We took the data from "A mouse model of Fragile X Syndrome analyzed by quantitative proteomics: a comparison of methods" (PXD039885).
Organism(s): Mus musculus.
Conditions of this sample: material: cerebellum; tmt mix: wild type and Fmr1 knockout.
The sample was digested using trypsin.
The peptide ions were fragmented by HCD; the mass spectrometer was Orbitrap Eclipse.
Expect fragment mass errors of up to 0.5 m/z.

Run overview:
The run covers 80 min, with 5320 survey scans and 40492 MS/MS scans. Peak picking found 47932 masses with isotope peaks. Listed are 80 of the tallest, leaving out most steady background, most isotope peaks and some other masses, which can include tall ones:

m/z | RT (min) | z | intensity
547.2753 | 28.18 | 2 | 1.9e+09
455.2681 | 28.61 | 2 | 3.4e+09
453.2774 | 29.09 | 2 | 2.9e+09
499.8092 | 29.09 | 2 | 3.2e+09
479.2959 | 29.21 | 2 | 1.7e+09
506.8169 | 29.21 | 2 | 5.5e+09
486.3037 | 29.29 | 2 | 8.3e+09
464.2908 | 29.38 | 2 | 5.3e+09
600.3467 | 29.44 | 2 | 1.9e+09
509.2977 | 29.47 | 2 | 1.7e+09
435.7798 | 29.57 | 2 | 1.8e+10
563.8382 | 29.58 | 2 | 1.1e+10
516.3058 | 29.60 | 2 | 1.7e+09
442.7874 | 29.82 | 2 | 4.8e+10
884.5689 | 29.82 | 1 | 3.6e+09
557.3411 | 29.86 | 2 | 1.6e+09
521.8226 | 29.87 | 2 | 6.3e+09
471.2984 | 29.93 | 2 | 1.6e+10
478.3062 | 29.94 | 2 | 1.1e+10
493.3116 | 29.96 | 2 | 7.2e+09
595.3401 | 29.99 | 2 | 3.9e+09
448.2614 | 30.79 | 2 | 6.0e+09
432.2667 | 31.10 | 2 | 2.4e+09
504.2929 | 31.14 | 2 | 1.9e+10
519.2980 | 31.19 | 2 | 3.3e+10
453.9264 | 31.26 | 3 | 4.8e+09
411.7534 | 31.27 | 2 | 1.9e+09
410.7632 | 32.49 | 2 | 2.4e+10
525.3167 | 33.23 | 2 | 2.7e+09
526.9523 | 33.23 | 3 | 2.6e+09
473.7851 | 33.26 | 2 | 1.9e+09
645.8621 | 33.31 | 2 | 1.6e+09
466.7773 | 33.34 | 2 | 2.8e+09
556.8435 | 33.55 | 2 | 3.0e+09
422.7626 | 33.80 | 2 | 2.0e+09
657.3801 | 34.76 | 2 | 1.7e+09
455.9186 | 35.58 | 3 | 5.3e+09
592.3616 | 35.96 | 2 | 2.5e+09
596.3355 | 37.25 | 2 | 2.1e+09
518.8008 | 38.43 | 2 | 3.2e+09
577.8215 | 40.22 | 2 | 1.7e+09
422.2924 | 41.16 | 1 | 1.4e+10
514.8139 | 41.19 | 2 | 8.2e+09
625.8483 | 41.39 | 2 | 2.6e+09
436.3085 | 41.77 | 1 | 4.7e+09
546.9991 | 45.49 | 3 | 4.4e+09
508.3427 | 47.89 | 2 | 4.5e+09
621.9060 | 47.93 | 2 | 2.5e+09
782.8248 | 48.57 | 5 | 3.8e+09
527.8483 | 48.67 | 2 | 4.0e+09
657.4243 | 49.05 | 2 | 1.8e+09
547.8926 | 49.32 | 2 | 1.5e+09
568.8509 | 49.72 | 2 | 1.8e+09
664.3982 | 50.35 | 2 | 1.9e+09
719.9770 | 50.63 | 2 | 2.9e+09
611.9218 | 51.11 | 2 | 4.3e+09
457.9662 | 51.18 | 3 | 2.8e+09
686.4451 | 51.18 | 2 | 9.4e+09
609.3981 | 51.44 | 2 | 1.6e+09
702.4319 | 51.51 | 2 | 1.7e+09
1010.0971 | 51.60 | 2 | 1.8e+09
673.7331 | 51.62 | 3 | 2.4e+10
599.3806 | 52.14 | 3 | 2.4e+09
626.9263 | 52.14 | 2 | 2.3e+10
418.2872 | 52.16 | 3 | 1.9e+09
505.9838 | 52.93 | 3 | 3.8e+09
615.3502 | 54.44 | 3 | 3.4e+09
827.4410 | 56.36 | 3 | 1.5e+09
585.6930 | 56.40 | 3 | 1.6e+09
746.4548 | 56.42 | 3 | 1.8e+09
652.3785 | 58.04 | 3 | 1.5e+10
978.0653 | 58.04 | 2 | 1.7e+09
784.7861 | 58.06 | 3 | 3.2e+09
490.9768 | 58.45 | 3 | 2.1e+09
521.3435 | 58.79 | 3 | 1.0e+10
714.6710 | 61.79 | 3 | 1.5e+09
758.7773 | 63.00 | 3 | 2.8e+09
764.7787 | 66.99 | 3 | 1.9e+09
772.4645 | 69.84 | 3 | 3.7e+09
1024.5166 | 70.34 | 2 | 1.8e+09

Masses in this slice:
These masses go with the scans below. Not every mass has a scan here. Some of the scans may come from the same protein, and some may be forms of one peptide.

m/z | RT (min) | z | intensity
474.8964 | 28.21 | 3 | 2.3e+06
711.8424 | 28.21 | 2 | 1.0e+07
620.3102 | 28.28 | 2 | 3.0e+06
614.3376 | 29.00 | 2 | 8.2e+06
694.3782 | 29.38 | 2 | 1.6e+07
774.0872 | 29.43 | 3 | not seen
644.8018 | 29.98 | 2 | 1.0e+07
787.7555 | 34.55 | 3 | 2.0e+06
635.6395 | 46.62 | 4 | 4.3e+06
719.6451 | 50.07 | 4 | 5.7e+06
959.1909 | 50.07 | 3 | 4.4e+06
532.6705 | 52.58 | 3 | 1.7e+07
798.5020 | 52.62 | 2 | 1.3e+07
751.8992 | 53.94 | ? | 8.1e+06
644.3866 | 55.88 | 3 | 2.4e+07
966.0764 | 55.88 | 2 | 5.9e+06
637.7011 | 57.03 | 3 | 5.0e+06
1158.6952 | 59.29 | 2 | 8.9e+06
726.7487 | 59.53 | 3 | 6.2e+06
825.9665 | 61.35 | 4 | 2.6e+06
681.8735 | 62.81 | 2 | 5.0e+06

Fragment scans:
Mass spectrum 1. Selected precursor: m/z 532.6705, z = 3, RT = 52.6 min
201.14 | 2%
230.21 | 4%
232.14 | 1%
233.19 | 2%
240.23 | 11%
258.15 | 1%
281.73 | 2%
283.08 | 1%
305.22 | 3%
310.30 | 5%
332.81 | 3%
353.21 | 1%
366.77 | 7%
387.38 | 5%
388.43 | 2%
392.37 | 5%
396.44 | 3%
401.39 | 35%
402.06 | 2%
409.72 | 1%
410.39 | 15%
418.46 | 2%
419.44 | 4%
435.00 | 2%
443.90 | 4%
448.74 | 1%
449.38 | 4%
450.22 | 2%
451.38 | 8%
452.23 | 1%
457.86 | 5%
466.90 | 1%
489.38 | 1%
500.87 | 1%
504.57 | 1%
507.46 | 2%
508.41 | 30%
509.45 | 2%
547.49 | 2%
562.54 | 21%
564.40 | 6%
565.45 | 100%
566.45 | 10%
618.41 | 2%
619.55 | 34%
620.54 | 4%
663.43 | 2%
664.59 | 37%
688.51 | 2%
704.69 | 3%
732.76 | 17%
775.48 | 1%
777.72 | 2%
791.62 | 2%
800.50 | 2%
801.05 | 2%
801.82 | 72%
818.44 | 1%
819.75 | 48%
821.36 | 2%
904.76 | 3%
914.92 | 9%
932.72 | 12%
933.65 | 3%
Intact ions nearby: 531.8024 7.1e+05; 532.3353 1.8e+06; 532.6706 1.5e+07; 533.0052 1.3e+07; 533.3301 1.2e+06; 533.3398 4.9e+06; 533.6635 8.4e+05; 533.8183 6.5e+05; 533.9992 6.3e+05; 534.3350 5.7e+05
Labelled peaks: [(332.81, "y4(2+)"), (366.77, "b5(2+)"), (392.37, "b1"), (401.39, "b6-H2O(2+)"), (410.39, "b6(2+)"), (449.38, "b2"), (450.22, "b2+i"), (451.38, "y1"), (452.23, "y1+i"), (507.46, "b8-H2O(2+)"), (508.41, "y2"), (509.45, "y2+i"), (562.54, "b3"), (565.45, "y3"), (566.45, "y3+i"), (619.55, "b4"), (620.54, "b4+i"), (664.59, "y4"), (732.76, "b5"), (819.75, "b6"), (932.72, "b7"), (933.65, "b7+i")]
Matches: {"(tmtpro)-SGLGLSIVGGK(tmtpro)": "secure"}

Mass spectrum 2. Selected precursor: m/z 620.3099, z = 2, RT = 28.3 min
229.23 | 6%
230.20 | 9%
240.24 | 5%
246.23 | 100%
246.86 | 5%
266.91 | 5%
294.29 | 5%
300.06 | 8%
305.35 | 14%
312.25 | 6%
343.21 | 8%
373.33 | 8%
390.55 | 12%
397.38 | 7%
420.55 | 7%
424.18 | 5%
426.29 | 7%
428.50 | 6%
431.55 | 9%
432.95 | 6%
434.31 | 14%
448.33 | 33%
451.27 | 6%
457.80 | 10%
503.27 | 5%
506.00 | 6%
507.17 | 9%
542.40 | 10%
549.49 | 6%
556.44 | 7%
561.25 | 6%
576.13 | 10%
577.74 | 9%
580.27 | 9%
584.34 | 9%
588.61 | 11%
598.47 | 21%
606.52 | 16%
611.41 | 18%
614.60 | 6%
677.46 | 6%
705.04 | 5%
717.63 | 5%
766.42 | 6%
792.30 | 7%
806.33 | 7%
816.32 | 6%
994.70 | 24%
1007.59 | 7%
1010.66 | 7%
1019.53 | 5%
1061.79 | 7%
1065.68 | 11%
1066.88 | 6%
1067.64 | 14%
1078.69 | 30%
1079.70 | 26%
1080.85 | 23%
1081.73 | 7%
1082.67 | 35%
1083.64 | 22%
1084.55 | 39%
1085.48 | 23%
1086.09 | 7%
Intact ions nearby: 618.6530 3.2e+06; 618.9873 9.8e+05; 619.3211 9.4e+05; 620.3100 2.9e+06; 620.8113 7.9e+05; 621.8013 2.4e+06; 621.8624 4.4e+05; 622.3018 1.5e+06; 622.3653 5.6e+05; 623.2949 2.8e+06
Labelled peaks: [(229.23, "y2-NH3"), (246.23, "y2"), (343.21, "y3-H2O"), (434.31, "b1"), (448.33, "y4"), (588.61, "b3-H2O"), (606.52, "b3"), (611.41, "parent-H2O(2+)"), (677.46, "b4"), (994.70, "b7"), (1065.68, "b8")]
Matches: {"(tmtpro)-ETAADSDAR": "secure"}

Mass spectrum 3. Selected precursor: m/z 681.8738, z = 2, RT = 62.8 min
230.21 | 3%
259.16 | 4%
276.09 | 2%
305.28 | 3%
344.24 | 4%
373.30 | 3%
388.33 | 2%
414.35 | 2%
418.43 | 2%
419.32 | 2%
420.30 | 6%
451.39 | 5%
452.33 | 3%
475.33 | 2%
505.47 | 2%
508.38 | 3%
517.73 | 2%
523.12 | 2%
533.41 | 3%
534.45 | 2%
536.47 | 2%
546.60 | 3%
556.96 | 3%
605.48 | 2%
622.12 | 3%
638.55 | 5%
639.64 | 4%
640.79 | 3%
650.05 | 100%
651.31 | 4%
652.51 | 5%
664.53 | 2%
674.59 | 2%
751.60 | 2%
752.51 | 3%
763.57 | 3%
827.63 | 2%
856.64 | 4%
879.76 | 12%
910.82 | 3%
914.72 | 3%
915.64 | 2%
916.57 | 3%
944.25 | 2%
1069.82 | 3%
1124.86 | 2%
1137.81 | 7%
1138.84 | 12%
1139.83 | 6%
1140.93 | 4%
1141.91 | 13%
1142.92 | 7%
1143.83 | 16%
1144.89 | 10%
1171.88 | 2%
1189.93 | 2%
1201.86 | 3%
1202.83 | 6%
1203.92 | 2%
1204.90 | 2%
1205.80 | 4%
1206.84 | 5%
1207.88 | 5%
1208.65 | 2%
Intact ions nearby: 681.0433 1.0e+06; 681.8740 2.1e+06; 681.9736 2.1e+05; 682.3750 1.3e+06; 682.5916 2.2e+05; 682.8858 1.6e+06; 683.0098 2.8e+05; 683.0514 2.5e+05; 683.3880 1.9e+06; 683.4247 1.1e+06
Labelled peaks: [(259.16, "y2-NH3"), (420.30, "b1"), (533.41, "b2"), (652.51, "a3")]
Matches: {"(tmtpro)-DIFM(ox)FITR": "probable"}

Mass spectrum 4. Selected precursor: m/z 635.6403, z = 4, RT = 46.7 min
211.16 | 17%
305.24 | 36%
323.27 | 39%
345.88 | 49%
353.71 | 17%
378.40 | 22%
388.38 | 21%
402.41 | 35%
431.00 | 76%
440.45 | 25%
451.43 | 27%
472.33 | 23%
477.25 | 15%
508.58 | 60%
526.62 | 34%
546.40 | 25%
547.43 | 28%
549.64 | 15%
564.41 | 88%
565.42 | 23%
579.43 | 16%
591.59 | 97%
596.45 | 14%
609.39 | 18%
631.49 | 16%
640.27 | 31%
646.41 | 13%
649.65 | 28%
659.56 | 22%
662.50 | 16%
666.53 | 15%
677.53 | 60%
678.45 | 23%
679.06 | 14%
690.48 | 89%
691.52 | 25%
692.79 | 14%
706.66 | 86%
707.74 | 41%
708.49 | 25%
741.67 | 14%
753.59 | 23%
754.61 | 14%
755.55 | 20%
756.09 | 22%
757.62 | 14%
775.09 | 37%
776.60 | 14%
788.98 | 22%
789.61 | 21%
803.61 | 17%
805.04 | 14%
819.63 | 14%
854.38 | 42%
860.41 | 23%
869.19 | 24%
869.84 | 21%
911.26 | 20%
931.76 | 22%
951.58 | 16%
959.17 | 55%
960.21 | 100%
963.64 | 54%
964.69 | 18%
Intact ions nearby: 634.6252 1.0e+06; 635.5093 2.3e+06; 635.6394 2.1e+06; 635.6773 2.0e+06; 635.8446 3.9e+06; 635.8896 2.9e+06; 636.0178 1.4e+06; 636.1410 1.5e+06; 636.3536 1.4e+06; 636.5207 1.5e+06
Labelled peaks: [(378.40, "a1"), (451.43, "y1"), (508.58, "y2"), (579.43, "y3"), (631.49, "parent-H2O(4+)"), (662.50, "a4"), (666.53, "y4"), (690.48, "b4"), (691.52, "b4+i"), (753.59, "y5"), (754.61, "y5+i"), (755.55, "y9(2+)"), (803.61, "b5"), (805.04, "y10(2+)"), (869.19, "y12(2+)"), (931.76, "b7"), (963.64, "y7"), (964.69, "y7+i")]
Matches: {"(tmtpro)-TANVLGAVNK(tmtpro)PLSSAGK(tmtpro)": "secure"}

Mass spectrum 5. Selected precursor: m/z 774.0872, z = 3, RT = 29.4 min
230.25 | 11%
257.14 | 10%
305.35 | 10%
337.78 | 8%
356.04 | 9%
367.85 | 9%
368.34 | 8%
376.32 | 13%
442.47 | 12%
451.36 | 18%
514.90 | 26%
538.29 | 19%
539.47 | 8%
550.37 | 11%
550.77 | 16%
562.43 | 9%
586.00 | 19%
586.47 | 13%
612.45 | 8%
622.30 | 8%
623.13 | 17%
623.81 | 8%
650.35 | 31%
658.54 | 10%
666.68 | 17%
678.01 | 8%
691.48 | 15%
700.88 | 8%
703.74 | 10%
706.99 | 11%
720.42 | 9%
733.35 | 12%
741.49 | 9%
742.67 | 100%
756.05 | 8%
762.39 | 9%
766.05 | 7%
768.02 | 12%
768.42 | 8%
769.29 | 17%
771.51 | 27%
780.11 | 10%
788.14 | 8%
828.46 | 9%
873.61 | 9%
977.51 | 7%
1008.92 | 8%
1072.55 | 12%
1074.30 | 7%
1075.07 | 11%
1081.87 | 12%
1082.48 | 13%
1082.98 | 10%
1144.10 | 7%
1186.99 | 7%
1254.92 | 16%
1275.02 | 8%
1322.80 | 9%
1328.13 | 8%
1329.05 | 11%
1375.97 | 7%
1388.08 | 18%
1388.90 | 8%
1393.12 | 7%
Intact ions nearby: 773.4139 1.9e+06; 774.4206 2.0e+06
Labelled peaks: [(451.36, "y1"), (514.90, "b6(2+) or b11(3+)"), (538.29, "y2"), (539.47, "y2+i"), (550.77, "b7(2+)"), (562.43, "b2"), (586.00, "b8(2+)"), (666.68, "y3"), (768.42, "parent-H2O(3+)"), (771.51, "b11(2+)"), (780.11, "y11(2+)")]
Matches: {"(tmtpro)-RTAEHEAAQQDLQSK(tmtpro)": "secure"}

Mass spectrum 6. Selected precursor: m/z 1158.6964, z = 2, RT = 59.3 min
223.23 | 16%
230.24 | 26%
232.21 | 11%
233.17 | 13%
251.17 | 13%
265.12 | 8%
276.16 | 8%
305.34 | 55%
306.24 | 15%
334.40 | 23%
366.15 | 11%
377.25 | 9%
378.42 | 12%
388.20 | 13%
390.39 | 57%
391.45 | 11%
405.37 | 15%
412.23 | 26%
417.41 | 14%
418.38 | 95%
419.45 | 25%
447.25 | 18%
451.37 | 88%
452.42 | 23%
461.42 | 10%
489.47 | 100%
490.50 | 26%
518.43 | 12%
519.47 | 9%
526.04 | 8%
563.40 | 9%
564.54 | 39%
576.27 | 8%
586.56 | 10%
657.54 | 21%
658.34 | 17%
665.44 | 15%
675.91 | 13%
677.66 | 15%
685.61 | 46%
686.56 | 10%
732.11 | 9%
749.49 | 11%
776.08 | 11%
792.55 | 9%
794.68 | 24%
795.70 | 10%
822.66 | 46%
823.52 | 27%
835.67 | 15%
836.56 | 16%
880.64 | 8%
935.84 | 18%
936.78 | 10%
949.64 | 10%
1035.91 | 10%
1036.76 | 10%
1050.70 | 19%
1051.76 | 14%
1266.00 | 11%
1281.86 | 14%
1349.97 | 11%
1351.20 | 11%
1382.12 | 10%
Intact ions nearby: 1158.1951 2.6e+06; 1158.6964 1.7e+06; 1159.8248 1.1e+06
Labelled peaks: [(390.39, "a1"), (418.38, "b1"), (419.45, "b1+i"), (451.37, "y1"), (452.42, "y1+i"), (461.42, "a2"), (489.47, "b2"), (490.50, "b2+i"), (564.54, "y2"), (586.56, "b3"), (657.54, "a4"), (677.66, "y3"), (685.61, "b4"), (686.56, "b4+i"), (794.68, "a5"), (822.66, "b5"), (823.52, "b5+i"), (835.67, "y5"), (935.84, "b6"), (936.78, "b6+i"), (949.64, "y15(2+)"), (1035.91, "y7"), (1050.70, "b7"), (1051.76, "b7+i"), (1266.00, "y9")]
Matches: {"(tmtpro)-IAPVHIDTESISALIK(tmtpro) via the M+1 peak": "secure"}

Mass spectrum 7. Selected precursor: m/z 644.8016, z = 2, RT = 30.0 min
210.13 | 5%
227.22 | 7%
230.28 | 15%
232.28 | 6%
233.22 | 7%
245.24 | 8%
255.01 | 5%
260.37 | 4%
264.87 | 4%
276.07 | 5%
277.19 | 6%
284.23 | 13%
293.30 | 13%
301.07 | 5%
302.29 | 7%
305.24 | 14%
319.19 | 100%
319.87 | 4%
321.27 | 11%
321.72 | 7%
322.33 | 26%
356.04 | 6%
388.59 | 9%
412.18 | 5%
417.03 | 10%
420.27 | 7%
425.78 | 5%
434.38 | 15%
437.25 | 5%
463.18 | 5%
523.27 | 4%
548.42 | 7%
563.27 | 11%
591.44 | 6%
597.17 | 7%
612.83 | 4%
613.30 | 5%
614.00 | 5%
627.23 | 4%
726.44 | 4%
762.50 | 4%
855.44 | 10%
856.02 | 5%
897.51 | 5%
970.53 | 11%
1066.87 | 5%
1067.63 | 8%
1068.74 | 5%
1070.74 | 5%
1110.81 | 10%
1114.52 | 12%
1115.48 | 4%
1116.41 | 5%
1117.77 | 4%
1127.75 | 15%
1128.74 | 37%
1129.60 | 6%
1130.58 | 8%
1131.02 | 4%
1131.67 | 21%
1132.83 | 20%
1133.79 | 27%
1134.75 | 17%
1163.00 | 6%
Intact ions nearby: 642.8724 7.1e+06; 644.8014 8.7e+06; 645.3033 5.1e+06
Labelled peaks: [(245.24, "y2-NH3"), (302.29, "y3-NH3"), (319.19, "y3"), (434.38, "b1"), (563.27, "y5"), (597.17, "b2"), (726.44, "b3"), (855.44, "y7 or b4"), (970.53, "b5"), (1114.52, "b7"), (1115.48, "b7+i")]
Matches: {"(tmtpro)-EYEEDGSR": "secure"}

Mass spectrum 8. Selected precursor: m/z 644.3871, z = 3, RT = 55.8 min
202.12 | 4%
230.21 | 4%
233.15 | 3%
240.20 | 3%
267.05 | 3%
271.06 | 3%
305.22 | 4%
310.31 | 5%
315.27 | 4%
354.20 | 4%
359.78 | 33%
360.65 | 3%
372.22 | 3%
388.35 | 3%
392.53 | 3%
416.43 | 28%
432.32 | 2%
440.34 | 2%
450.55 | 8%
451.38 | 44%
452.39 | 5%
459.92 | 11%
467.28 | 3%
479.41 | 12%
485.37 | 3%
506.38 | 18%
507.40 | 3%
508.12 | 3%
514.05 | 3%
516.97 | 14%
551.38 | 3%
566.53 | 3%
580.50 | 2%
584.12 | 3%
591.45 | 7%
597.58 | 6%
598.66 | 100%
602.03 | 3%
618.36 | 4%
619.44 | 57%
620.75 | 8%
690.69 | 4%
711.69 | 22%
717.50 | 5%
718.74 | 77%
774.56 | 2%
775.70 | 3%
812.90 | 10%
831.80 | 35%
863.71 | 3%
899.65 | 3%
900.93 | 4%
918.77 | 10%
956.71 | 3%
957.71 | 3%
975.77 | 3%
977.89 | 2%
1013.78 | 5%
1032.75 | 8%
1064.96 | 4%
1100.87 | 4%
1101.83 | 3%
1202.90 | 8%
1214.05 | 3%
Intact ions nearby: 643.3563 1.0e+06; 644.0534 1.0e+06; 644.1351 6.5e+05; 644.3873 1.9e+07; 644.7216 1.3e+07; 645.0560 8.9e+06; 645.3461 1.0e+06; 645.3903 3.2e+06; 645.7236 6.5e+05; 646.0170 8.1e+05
Labelled peaks: [(392.53, "b1"), (416.43, "b5(2+)"), (451.38, "y1"), (452.39, "y1+i"), (459.92, "b6(2+)"), (506.38, "b2"), (516.97, "b8(2+)"), (598.66, "y2"), (619.44, "b3"), (711.69, "y3"), (718.74, "b4"), (812.90, "y4"), (831.80, "b5"), (899.65, "y5"), (918.77, "b6"), (956.71, "y6"), (975.77, "b7"), (1013.78, "y7"), (1032.75, "b8"), (1100.87, "y8"), (1202.90, "b10-H2O"), (1214.05, "y9")]
Matches: {"(tmtpro)-SNIVLSGGSTLFK(tmtpro)": "secure"}

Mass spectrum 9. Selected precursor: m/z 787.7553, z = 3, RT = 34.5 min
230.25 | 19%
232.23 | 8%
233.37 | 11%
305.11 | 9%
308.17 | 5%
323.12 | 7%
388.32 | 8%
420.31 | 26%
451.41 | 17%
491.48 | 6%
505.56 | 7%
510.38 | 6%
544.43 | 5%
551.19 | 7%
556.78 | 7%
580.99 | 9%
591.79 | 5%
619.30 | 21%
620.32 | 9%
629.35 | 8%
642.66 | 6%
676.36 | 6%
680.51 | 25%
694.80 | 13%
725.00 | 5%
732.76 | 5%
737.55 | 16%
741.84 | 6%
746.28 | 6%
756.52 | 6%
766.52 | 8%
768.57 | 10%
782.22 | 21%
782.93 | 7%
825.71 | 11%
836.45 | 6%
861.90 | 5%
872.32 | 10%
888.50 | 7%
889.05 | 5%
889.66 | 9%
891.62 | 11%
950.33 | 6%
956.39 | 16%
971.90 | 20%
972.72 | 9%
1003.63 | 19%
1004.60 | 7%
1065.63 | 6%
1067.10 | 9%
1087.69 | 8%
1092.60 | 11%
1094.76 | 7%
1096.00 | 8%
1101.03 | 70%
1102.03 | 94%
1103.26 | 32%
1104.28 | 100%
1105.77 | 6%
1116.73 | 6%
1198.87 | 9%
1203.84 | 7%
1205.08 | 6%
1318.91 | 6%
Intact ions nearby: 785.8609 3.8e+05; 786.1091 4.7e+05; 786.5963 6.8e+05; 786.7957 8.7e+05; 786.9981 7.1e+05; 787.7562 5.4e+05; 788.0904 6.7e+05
Labelled peaks: [(420.31, "b1"), (451.41, "y1"), (491.48, "b2"), (619.30, "b3"), (620.32, "b3+i"), (676.36, "b4"), (737.55, "y7(2+)"), (756.52, "b5-NH3"), (782.22, "parent-H2O(3+)"), (825.71, "y4 or b10-H2O(2+)"), (872.32, "y10(2+)"), (888.50, "b6"), (891.62, "b11(2+)"), (956.39, "b12(2+)"), (971.90, "y12(2+)"), (1003.63, "b7"), (1004.60, "b7+i"), (1104.28, "b8")]
Matches: {"(tmtpro)-DAQGPDDTK(tmtpro)MNEK(tmtpro)": "secure"}

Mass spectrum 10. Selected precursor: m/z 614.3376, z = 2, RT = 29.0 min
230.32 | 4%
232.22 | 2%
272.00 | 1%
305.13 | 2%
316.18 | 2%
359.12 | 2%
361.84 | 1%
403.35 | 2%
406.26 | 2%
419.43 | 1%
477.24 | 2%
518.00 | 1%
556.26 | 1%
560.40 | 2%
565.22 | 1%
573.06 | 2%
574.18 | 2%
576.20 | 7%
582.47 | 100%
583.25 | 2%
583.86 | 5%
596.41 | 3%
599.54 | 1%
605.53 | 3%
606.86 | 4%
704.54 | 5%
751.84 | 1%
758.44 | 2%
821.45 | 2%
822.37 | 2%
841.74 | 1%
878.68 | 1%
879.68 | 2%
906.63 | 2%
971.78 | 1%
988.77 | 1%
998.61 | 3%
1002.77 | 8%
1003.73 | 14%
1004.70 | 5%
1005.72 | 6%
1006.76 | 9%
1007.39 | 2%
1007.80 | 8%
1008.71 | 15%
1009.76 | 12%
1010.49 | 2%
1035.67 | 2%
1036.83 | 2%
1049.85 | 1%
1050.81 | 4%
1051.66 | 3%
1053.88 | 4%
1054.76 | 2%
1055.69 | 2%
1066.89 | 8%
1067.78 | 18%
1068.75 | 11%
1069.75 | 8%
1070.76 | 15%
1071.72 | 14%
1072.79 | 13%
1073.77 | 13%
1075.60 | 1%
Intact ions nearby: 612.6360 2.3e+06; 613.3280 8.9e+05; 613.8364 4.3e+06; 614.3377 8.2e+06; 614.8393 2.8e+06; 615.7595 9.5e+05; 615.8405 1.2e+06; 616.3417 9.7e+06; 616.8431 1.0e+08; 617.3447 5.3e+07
Labelled peaks: [(605.53, "parent-H2O(2+)"), (704.54, "b4"), (1053.88, "b7"), (1054.76, "b7+i")]
Matches: {"(tmtpro)-TAVQTTM(ox)R": "probable"}

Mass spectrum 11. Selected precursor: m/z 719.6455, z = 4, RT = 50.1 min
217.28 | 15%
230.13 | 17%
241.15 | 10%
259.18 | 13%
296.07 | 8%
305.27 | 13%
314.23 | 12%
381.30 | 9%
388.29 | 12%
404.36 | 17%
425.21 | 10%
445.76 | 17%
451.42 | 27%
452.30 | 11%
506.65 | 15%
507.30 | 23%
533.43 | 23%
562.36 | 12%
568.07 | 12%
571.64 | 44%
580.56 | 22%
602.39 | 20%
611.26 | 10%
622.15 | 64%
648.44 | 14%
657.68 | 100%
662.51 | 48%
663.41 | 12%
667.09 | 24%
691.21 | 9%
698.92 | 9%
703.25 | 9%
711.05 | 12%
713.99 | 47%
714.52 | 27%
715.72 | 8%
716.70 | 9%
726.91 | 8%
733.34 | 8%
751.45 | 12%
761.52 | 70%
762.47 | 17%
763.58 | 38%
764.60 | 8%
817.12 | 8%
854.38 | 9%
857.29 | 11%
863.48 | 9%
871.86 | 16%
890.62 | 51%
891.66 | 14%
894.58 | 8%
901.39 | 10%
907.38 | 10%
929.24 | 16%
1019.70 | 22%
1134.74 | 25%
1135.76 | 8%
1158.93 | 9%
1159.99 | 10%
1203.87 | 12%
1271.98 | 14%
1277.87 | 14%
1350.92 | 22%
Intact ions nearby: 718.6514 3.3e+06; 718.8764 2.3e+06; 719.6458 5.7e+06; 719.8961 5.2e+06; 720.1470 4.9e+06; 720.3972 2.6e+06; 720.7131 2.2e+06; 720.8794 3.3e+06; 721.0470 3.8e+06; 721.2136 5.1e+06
Labelled peaks: [(404.36, "b1"), (451.42, "y1"), (452.30, "y1+i"), (533.43, "b2"), (571.64, "y4(2+)"), (580.56, "y2"), (602.39, "b8-H2O(2+)"), (622.15, "y5(2+)"), (657.68, "y6(2+)"), (662.51, "b3"), (663.41, "b3+i"), (667.09, "b9-H2O(2+)"), (713.99, "y7(2+)"), (716.70, "b10-H2O(2+)"), (761.52, "b4"), (762.47, "b4+i"), (763.58, "y8(2+)"), (871.86, "y10(2+)"), (890.62, "b5"), (891.66, "b5+i"), (929.24, "y11(2+)"), (1019.70, "b6"), (1134.74, "b7"), (1135.76, "b7+i")]
Matches: {"(tmtpro)-VEEVEEDSEVLATEK(tmtpro)EK(tmtpro)": "secure"}

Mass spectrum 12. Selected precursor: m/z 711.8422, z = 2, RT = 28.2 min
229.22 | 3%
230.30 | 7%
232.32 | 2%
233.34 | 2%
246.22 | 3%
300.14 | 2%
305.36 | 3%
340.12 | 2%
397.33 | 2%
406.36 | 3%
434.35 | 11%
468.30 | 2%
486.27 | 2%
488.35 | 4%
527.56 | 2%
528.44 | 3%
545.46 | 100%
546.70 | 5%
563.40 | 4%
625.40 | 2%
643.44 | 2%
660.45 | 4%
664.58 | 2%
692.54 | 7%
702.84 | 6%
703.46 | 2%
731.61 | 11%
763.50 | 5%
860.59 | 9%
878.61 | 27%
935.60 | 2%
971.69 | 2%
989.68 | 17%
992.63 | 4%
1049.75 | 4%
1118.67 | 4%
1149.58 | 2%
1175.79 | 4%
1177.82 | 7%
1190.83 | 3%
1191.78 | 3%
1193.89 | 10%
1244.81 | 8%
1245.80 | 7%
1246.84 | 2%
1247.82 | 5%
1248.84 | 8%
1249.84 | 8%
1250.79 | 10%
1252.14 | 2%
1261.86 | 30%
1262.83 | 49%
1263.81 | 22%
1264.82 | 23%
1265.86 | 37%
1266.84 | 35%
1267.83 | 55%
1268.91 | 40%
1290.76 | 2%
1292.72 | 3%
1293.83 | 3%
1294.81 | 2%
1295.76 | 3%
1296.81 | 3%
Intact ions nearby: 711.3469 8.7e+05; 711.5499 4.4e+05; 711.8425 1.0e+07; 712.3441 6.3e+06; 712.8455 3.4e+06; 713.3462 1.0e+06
Labelled peaks: [(229.22, "y2-NH3"), (246.22, "y2"), (406.36, "a1"), (434.35, "b1"), (488.35, "y5"), (528.44, "y6-NH3"), (545.46, "y6"), (563.40, "b2"), (643.44, "y7-NH3"), (660.45, "y7"), (664.58, "a3"), (692.54, "b3"), (731.61, "y8"), (763.50, "b4"), (860.59, "y9"), (878.61, "b5"), (935.60, "b6"), (971.69, "y10-H2O"), (989.68, "y10"), (992.63, "b7"), (1049.75, "b8"), (1177.82, "b9"), (1248.84, "b10"), (1249.84, "b10+i")]
Matches: {"(tmtpro)-EEEADGGGQAR": "secure"}

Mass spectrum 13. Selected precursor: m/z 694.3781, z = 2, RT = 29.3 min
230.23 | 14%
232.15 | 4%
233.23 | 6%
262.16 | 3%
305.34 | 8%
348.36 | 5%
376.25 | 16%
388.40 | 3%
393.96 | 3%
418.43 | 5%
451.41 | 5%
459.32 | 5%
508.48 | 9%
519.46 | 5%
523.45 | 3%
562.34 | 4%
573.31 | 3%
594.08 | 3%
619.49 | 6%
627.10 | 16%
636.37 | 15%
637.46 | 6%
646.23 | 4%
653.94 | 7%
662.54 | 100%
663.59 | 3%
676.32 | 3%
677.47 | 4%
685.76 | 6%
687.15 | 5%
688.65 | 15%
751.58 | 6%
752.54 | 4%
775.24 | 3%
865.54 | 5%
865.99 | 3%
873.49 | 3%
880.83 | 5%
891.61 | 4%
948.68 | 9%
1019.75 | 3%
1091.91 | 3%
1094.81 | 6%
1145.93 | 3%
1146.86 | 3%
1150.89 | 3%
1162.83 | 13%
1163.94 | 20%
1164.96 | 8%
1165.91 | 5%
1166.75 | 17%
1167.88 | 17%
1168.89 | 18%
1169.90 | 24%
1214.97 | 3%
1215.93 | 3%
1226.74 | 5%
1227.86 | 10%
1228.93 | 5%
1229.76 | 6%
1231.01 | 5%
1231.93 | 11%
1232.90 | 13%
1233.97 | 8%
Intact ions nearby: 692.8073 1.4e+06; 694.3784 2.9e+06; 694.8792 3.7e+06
Labelled peaks: [(348.36, "a1"), (376.25, "b1"), (451.41, "y1"), (508.48, "y2"), (523.45, "b2"), (636.37, "y3"), (751.58, "y4"), (865.54, "y5")]
Matches: {"(tmtpro)-AM(ox)NDQGK(tmtpro)": "probable"}

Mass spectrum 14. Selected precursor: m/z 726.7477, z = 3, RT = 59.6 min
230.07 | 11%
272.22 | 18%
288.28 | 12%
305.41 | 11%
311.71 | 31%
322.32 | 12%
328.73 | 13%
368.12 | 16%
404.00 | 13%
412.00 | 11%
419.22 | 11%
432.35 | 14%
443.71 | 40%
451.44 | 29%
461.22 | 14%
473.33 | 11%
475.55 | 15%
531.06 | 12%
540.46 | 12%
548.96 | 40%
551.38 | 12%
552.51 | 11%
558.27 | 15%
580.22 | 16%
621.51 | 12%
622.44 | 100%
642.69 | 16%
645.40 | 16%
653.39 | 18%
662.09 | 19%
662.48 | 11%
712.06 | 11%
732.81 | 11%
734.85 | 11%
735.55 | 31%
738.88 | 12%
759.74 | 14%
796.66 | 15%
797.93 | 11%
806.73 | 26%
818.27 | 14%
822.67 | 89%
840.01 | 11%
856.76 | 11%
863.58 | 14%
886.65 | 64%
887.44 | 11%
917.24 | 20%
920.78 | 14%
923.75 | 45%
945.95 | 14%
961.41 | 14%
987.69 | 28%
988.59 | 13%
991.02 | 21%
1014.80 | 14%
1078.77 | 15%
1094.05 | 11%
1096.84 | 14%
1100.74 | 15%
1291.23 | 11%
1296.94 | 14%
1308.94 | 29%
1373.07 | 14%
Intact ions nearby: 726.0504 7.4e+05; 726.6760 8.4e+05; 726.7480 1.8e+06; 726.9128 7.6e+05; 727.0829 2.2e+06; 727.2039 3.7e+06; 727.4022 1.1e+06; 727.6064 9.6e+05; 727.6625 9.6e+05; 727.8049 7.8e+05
Labelled peaks: [(288.28, "y2"), (443.71, "y7(2+)"), (475.55, "b2"), (531.06, "b9-H2O(2+)"), (622.44, "b3"), (642.69, "y5"), (735.55, "b4"), (806.73, "b5"), (863.58, "b6"), (886.65, "y7"), (920.78, "b7"), (987.69, "y8"), (988.59, "y8+i"), (1078.77, "b9"), (1100.74, "y9"), (1373.07, "y13")]
Matches: {"(tmtpro)-LGM(ox)IAGGTGITPM(ox)LQLIR": "secure"}

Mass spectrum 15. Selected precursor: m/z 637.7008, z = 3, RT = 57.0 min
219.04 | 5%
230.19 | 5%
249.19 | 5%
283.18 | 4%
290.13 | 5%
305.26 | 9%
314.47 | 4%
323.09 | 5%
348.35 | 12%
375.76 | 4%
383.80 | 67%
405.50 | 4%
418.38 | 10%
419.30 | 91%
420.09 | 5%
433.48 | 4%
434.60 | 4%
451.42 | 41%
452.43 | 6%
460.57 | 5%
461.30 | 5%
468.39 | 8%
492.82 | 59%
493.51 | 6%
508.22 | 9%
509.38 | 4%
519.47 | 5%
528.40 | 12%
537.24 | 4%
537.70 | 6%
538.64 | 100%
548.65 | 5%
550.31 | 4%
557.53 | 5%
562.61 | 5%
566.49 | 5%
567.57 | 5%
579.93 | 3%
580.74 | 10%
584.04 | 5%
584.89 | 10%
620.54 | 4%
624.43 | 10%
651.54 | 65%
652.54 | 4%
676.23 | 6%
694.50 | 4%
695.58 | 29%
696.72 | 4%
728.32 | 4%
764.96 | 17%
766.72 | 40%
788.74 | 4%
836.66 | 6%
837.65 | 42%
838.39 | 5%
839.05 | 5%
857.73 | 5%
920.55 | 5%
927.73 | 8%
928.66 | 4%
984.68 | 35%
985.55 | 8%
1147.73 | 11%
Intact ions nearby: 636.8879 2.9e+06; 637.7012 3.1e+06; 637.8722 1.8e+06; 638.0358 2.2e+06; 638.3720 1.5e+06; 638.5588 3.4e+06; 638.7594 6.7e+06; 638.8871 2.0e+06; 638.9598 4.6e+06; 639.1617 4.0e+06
Labelled peaks: [(348.35, "b4(2+)"), (419.30, "b6(2+)"), (433.48, "y1-H2O"), (451.42, "y1"), (452.43, "y1+i"), (468.39, "b1"), (492.82, "b7(2+)"), (538.64, "y2"), (567.57, "b2"), (624.43, "b3"), (651.54, "y3"), (652.54, "y3+i"), (695.58, "b4"), (696.72, "b4+i"), (766.72, "b5"), (837.65, "b6"), (927.73, "y5"), (928.66, "y5+i"), (984.68, "b7"), (985.55, "b7+i"), (1147.73, "b8")]
Matches: {"(tmtpro)-YVGAAAM(ox)YLISK(tmtpro)": "secure"}

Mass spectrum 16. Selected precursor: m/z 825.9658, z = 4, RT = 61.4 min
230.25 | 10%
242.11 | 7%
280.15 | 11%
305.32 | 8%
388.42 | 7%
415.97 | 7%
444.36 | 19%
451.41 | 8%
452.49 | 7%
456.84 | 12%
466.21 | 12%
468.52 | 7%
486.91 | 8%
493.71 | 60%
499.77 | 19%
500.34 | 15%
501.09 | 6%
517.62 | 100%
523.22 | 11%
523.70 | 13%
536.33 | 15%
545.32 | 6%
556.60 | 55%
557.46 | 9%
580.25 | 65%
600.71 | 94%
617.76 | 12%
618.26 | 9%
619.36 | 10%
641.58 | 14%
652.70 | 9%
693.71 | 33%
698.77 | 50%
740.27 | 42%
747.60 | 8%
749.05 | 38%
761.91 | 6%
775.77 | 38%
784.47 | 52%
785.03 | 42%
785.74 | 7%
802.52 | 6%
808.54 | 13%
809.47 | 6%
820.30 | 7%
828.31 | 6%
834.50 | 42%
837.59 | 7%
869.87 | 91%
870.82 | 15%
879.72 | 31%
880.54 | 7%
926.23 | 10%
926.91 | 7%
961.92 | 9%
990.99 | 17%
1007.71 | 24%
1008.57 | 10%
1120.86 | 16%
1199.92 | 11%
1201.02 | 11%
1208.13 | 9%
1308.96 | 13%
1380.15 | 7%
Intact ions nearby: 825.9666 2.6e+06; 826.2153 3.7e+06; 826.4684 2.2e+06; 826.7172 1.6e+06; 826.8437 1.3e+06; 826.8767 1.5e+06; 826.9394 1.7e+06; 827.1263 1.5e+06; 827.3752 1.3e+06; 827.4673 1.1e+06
Labelled peaks: [(415.97, "b4(2+)"), (444.36, "b5(2+)"), (536.33, "b7(2+)"), (580.25, "b2"), (600.71, "b8(2+)"), (693.71, "y3"), (698.77, "b10(2+)"), (749.05, "b11(2+)"), (784.47, "b12(2+)"), (808.54, "y4"), (809.47, "y4+i"), (869.87, "b14(2+)"), (879.72, "y5"), (880.54, "y5+i"), (926.23, "b15(2+)"), (961.92, "b16(2+)"), (1007.71, "y6"), (1008.57, "y6+i"), (1120.86, "y7"), (1199.92, "b8"), (1208.13, "y21(2+)"), (1308.96, "y9"), (1380.15, "y10")]
Matches: {"(tmtpro)-M(ox)QLHGIAQPVTAVALAATSLQADK(tmtpro)EI": "secure"}

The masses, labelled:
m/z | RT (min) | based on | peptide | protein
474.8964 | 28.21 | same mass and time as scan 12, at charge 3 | (tmtpro)-EEEADGGGQAR | Sbf1
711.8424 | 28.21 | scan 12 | (tmtpro)-EEEADGGGQAR | Sbf1
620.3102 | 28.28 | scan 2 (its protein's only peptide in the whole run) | (tmtpro)-ETAADSDAR | Abcc8 (rests on one peptide)
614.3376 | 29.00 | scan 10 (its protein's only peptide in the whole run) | (tmtpro)-TAVQTTM(ox)R | Ubac1 (rests on one peptide)
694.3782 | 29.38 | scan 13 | (tmtpro)-AM(ox)NDQGK(tmtpro) | Ptges2
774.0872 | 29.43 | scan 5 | (tmtpro)-RTAEHEAAQQDLQSK(tmtpro) | Ktn1
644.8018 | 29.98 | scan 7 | (tmtpro)-EYEEDGSR | Actr1b
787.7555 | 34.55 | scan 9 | (tmtpro)-DAQGPDDTK(tmtpro)MNEK(tmtpro) | Pds5b
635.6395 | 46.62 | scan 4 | (tmtpro)-TANVLGAVNK(tmtpro)PLSSAGK(tmtpro) | Pds5b
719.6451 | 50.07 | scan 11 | (tmtpro)-VEEVEEDSEVLATEK(tmtpro)EK(tmtpro) | Akap12
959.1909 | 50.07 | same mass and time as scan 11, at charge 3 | (tmtpro)-VEEVEEDSEVLATEK(tmtpro)EK(tmtpro) | Akap12
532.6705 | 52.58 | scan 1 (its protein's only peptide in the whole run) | (tmtpro)-SGLGLSIVGGK(tmtpro) | Patj (rests on one peptide)
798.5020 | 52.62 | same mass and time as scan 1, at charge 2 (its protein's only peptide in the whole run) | (tmtpro)-SGLGLSIVGGK(tmtpro) | Patj (rests on one peptide)
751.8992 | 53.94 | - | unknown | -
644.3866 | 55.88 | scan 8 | (tmtpro)-SNIVLSGGSTLFK(tmtpro) | Actr1b (or a close relative)
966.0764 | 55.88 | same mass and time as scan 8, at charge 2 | (tmtpro)-SNIVLSGGSTLFK(tmtpro) | Actr1b (or a close relative)
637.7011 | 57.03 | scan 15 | (tmtpro)-YVGAAAM(ox)YLISK(tmtpro) | Ptges2
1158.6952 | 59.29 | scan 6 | (tmtpro)-IAPVHIDTESISALIK(tmtpro) via the M+1 peak | Pds5b
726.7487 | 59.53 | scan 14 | (tmtpro)-LGM(ox)IAGGTGITPM(ox)LQLIR | Cyb5r1 (or a close relative)
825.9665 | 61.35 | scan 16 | (tmtpro)-M(ox)QLHGIAQPVTAVALAATSLQADK(tmtpro)EI | Gabpa
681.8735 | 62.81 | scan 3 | (tmtpro)-DIFM(ox)FITR | Pds5b

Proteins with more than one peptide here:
- Scans 3, 4, 6 and 9: 4 peptides of Sister chromatid cohesion protein PDS5 homolog B (Pds5b, Q4VA53). These scans cover residues 105-112, 608-623, 1052-1064 and 1127-1143 of its 1446 residues.
- Scans 7 and 8: 2 peptides of Beta-centractin (Actr1b, Q8R5C5). These scans cover residues 296-308 and 362-369 of its 376 residues. 1 of the peptides could also come from a close relative.
- Scans 13 and 15: 2 peptides of Prostaglandin E synthase 2 (Ptges2, Q8BWM0). These scans cover residues 193-199 and 279-290 of its 384 residues.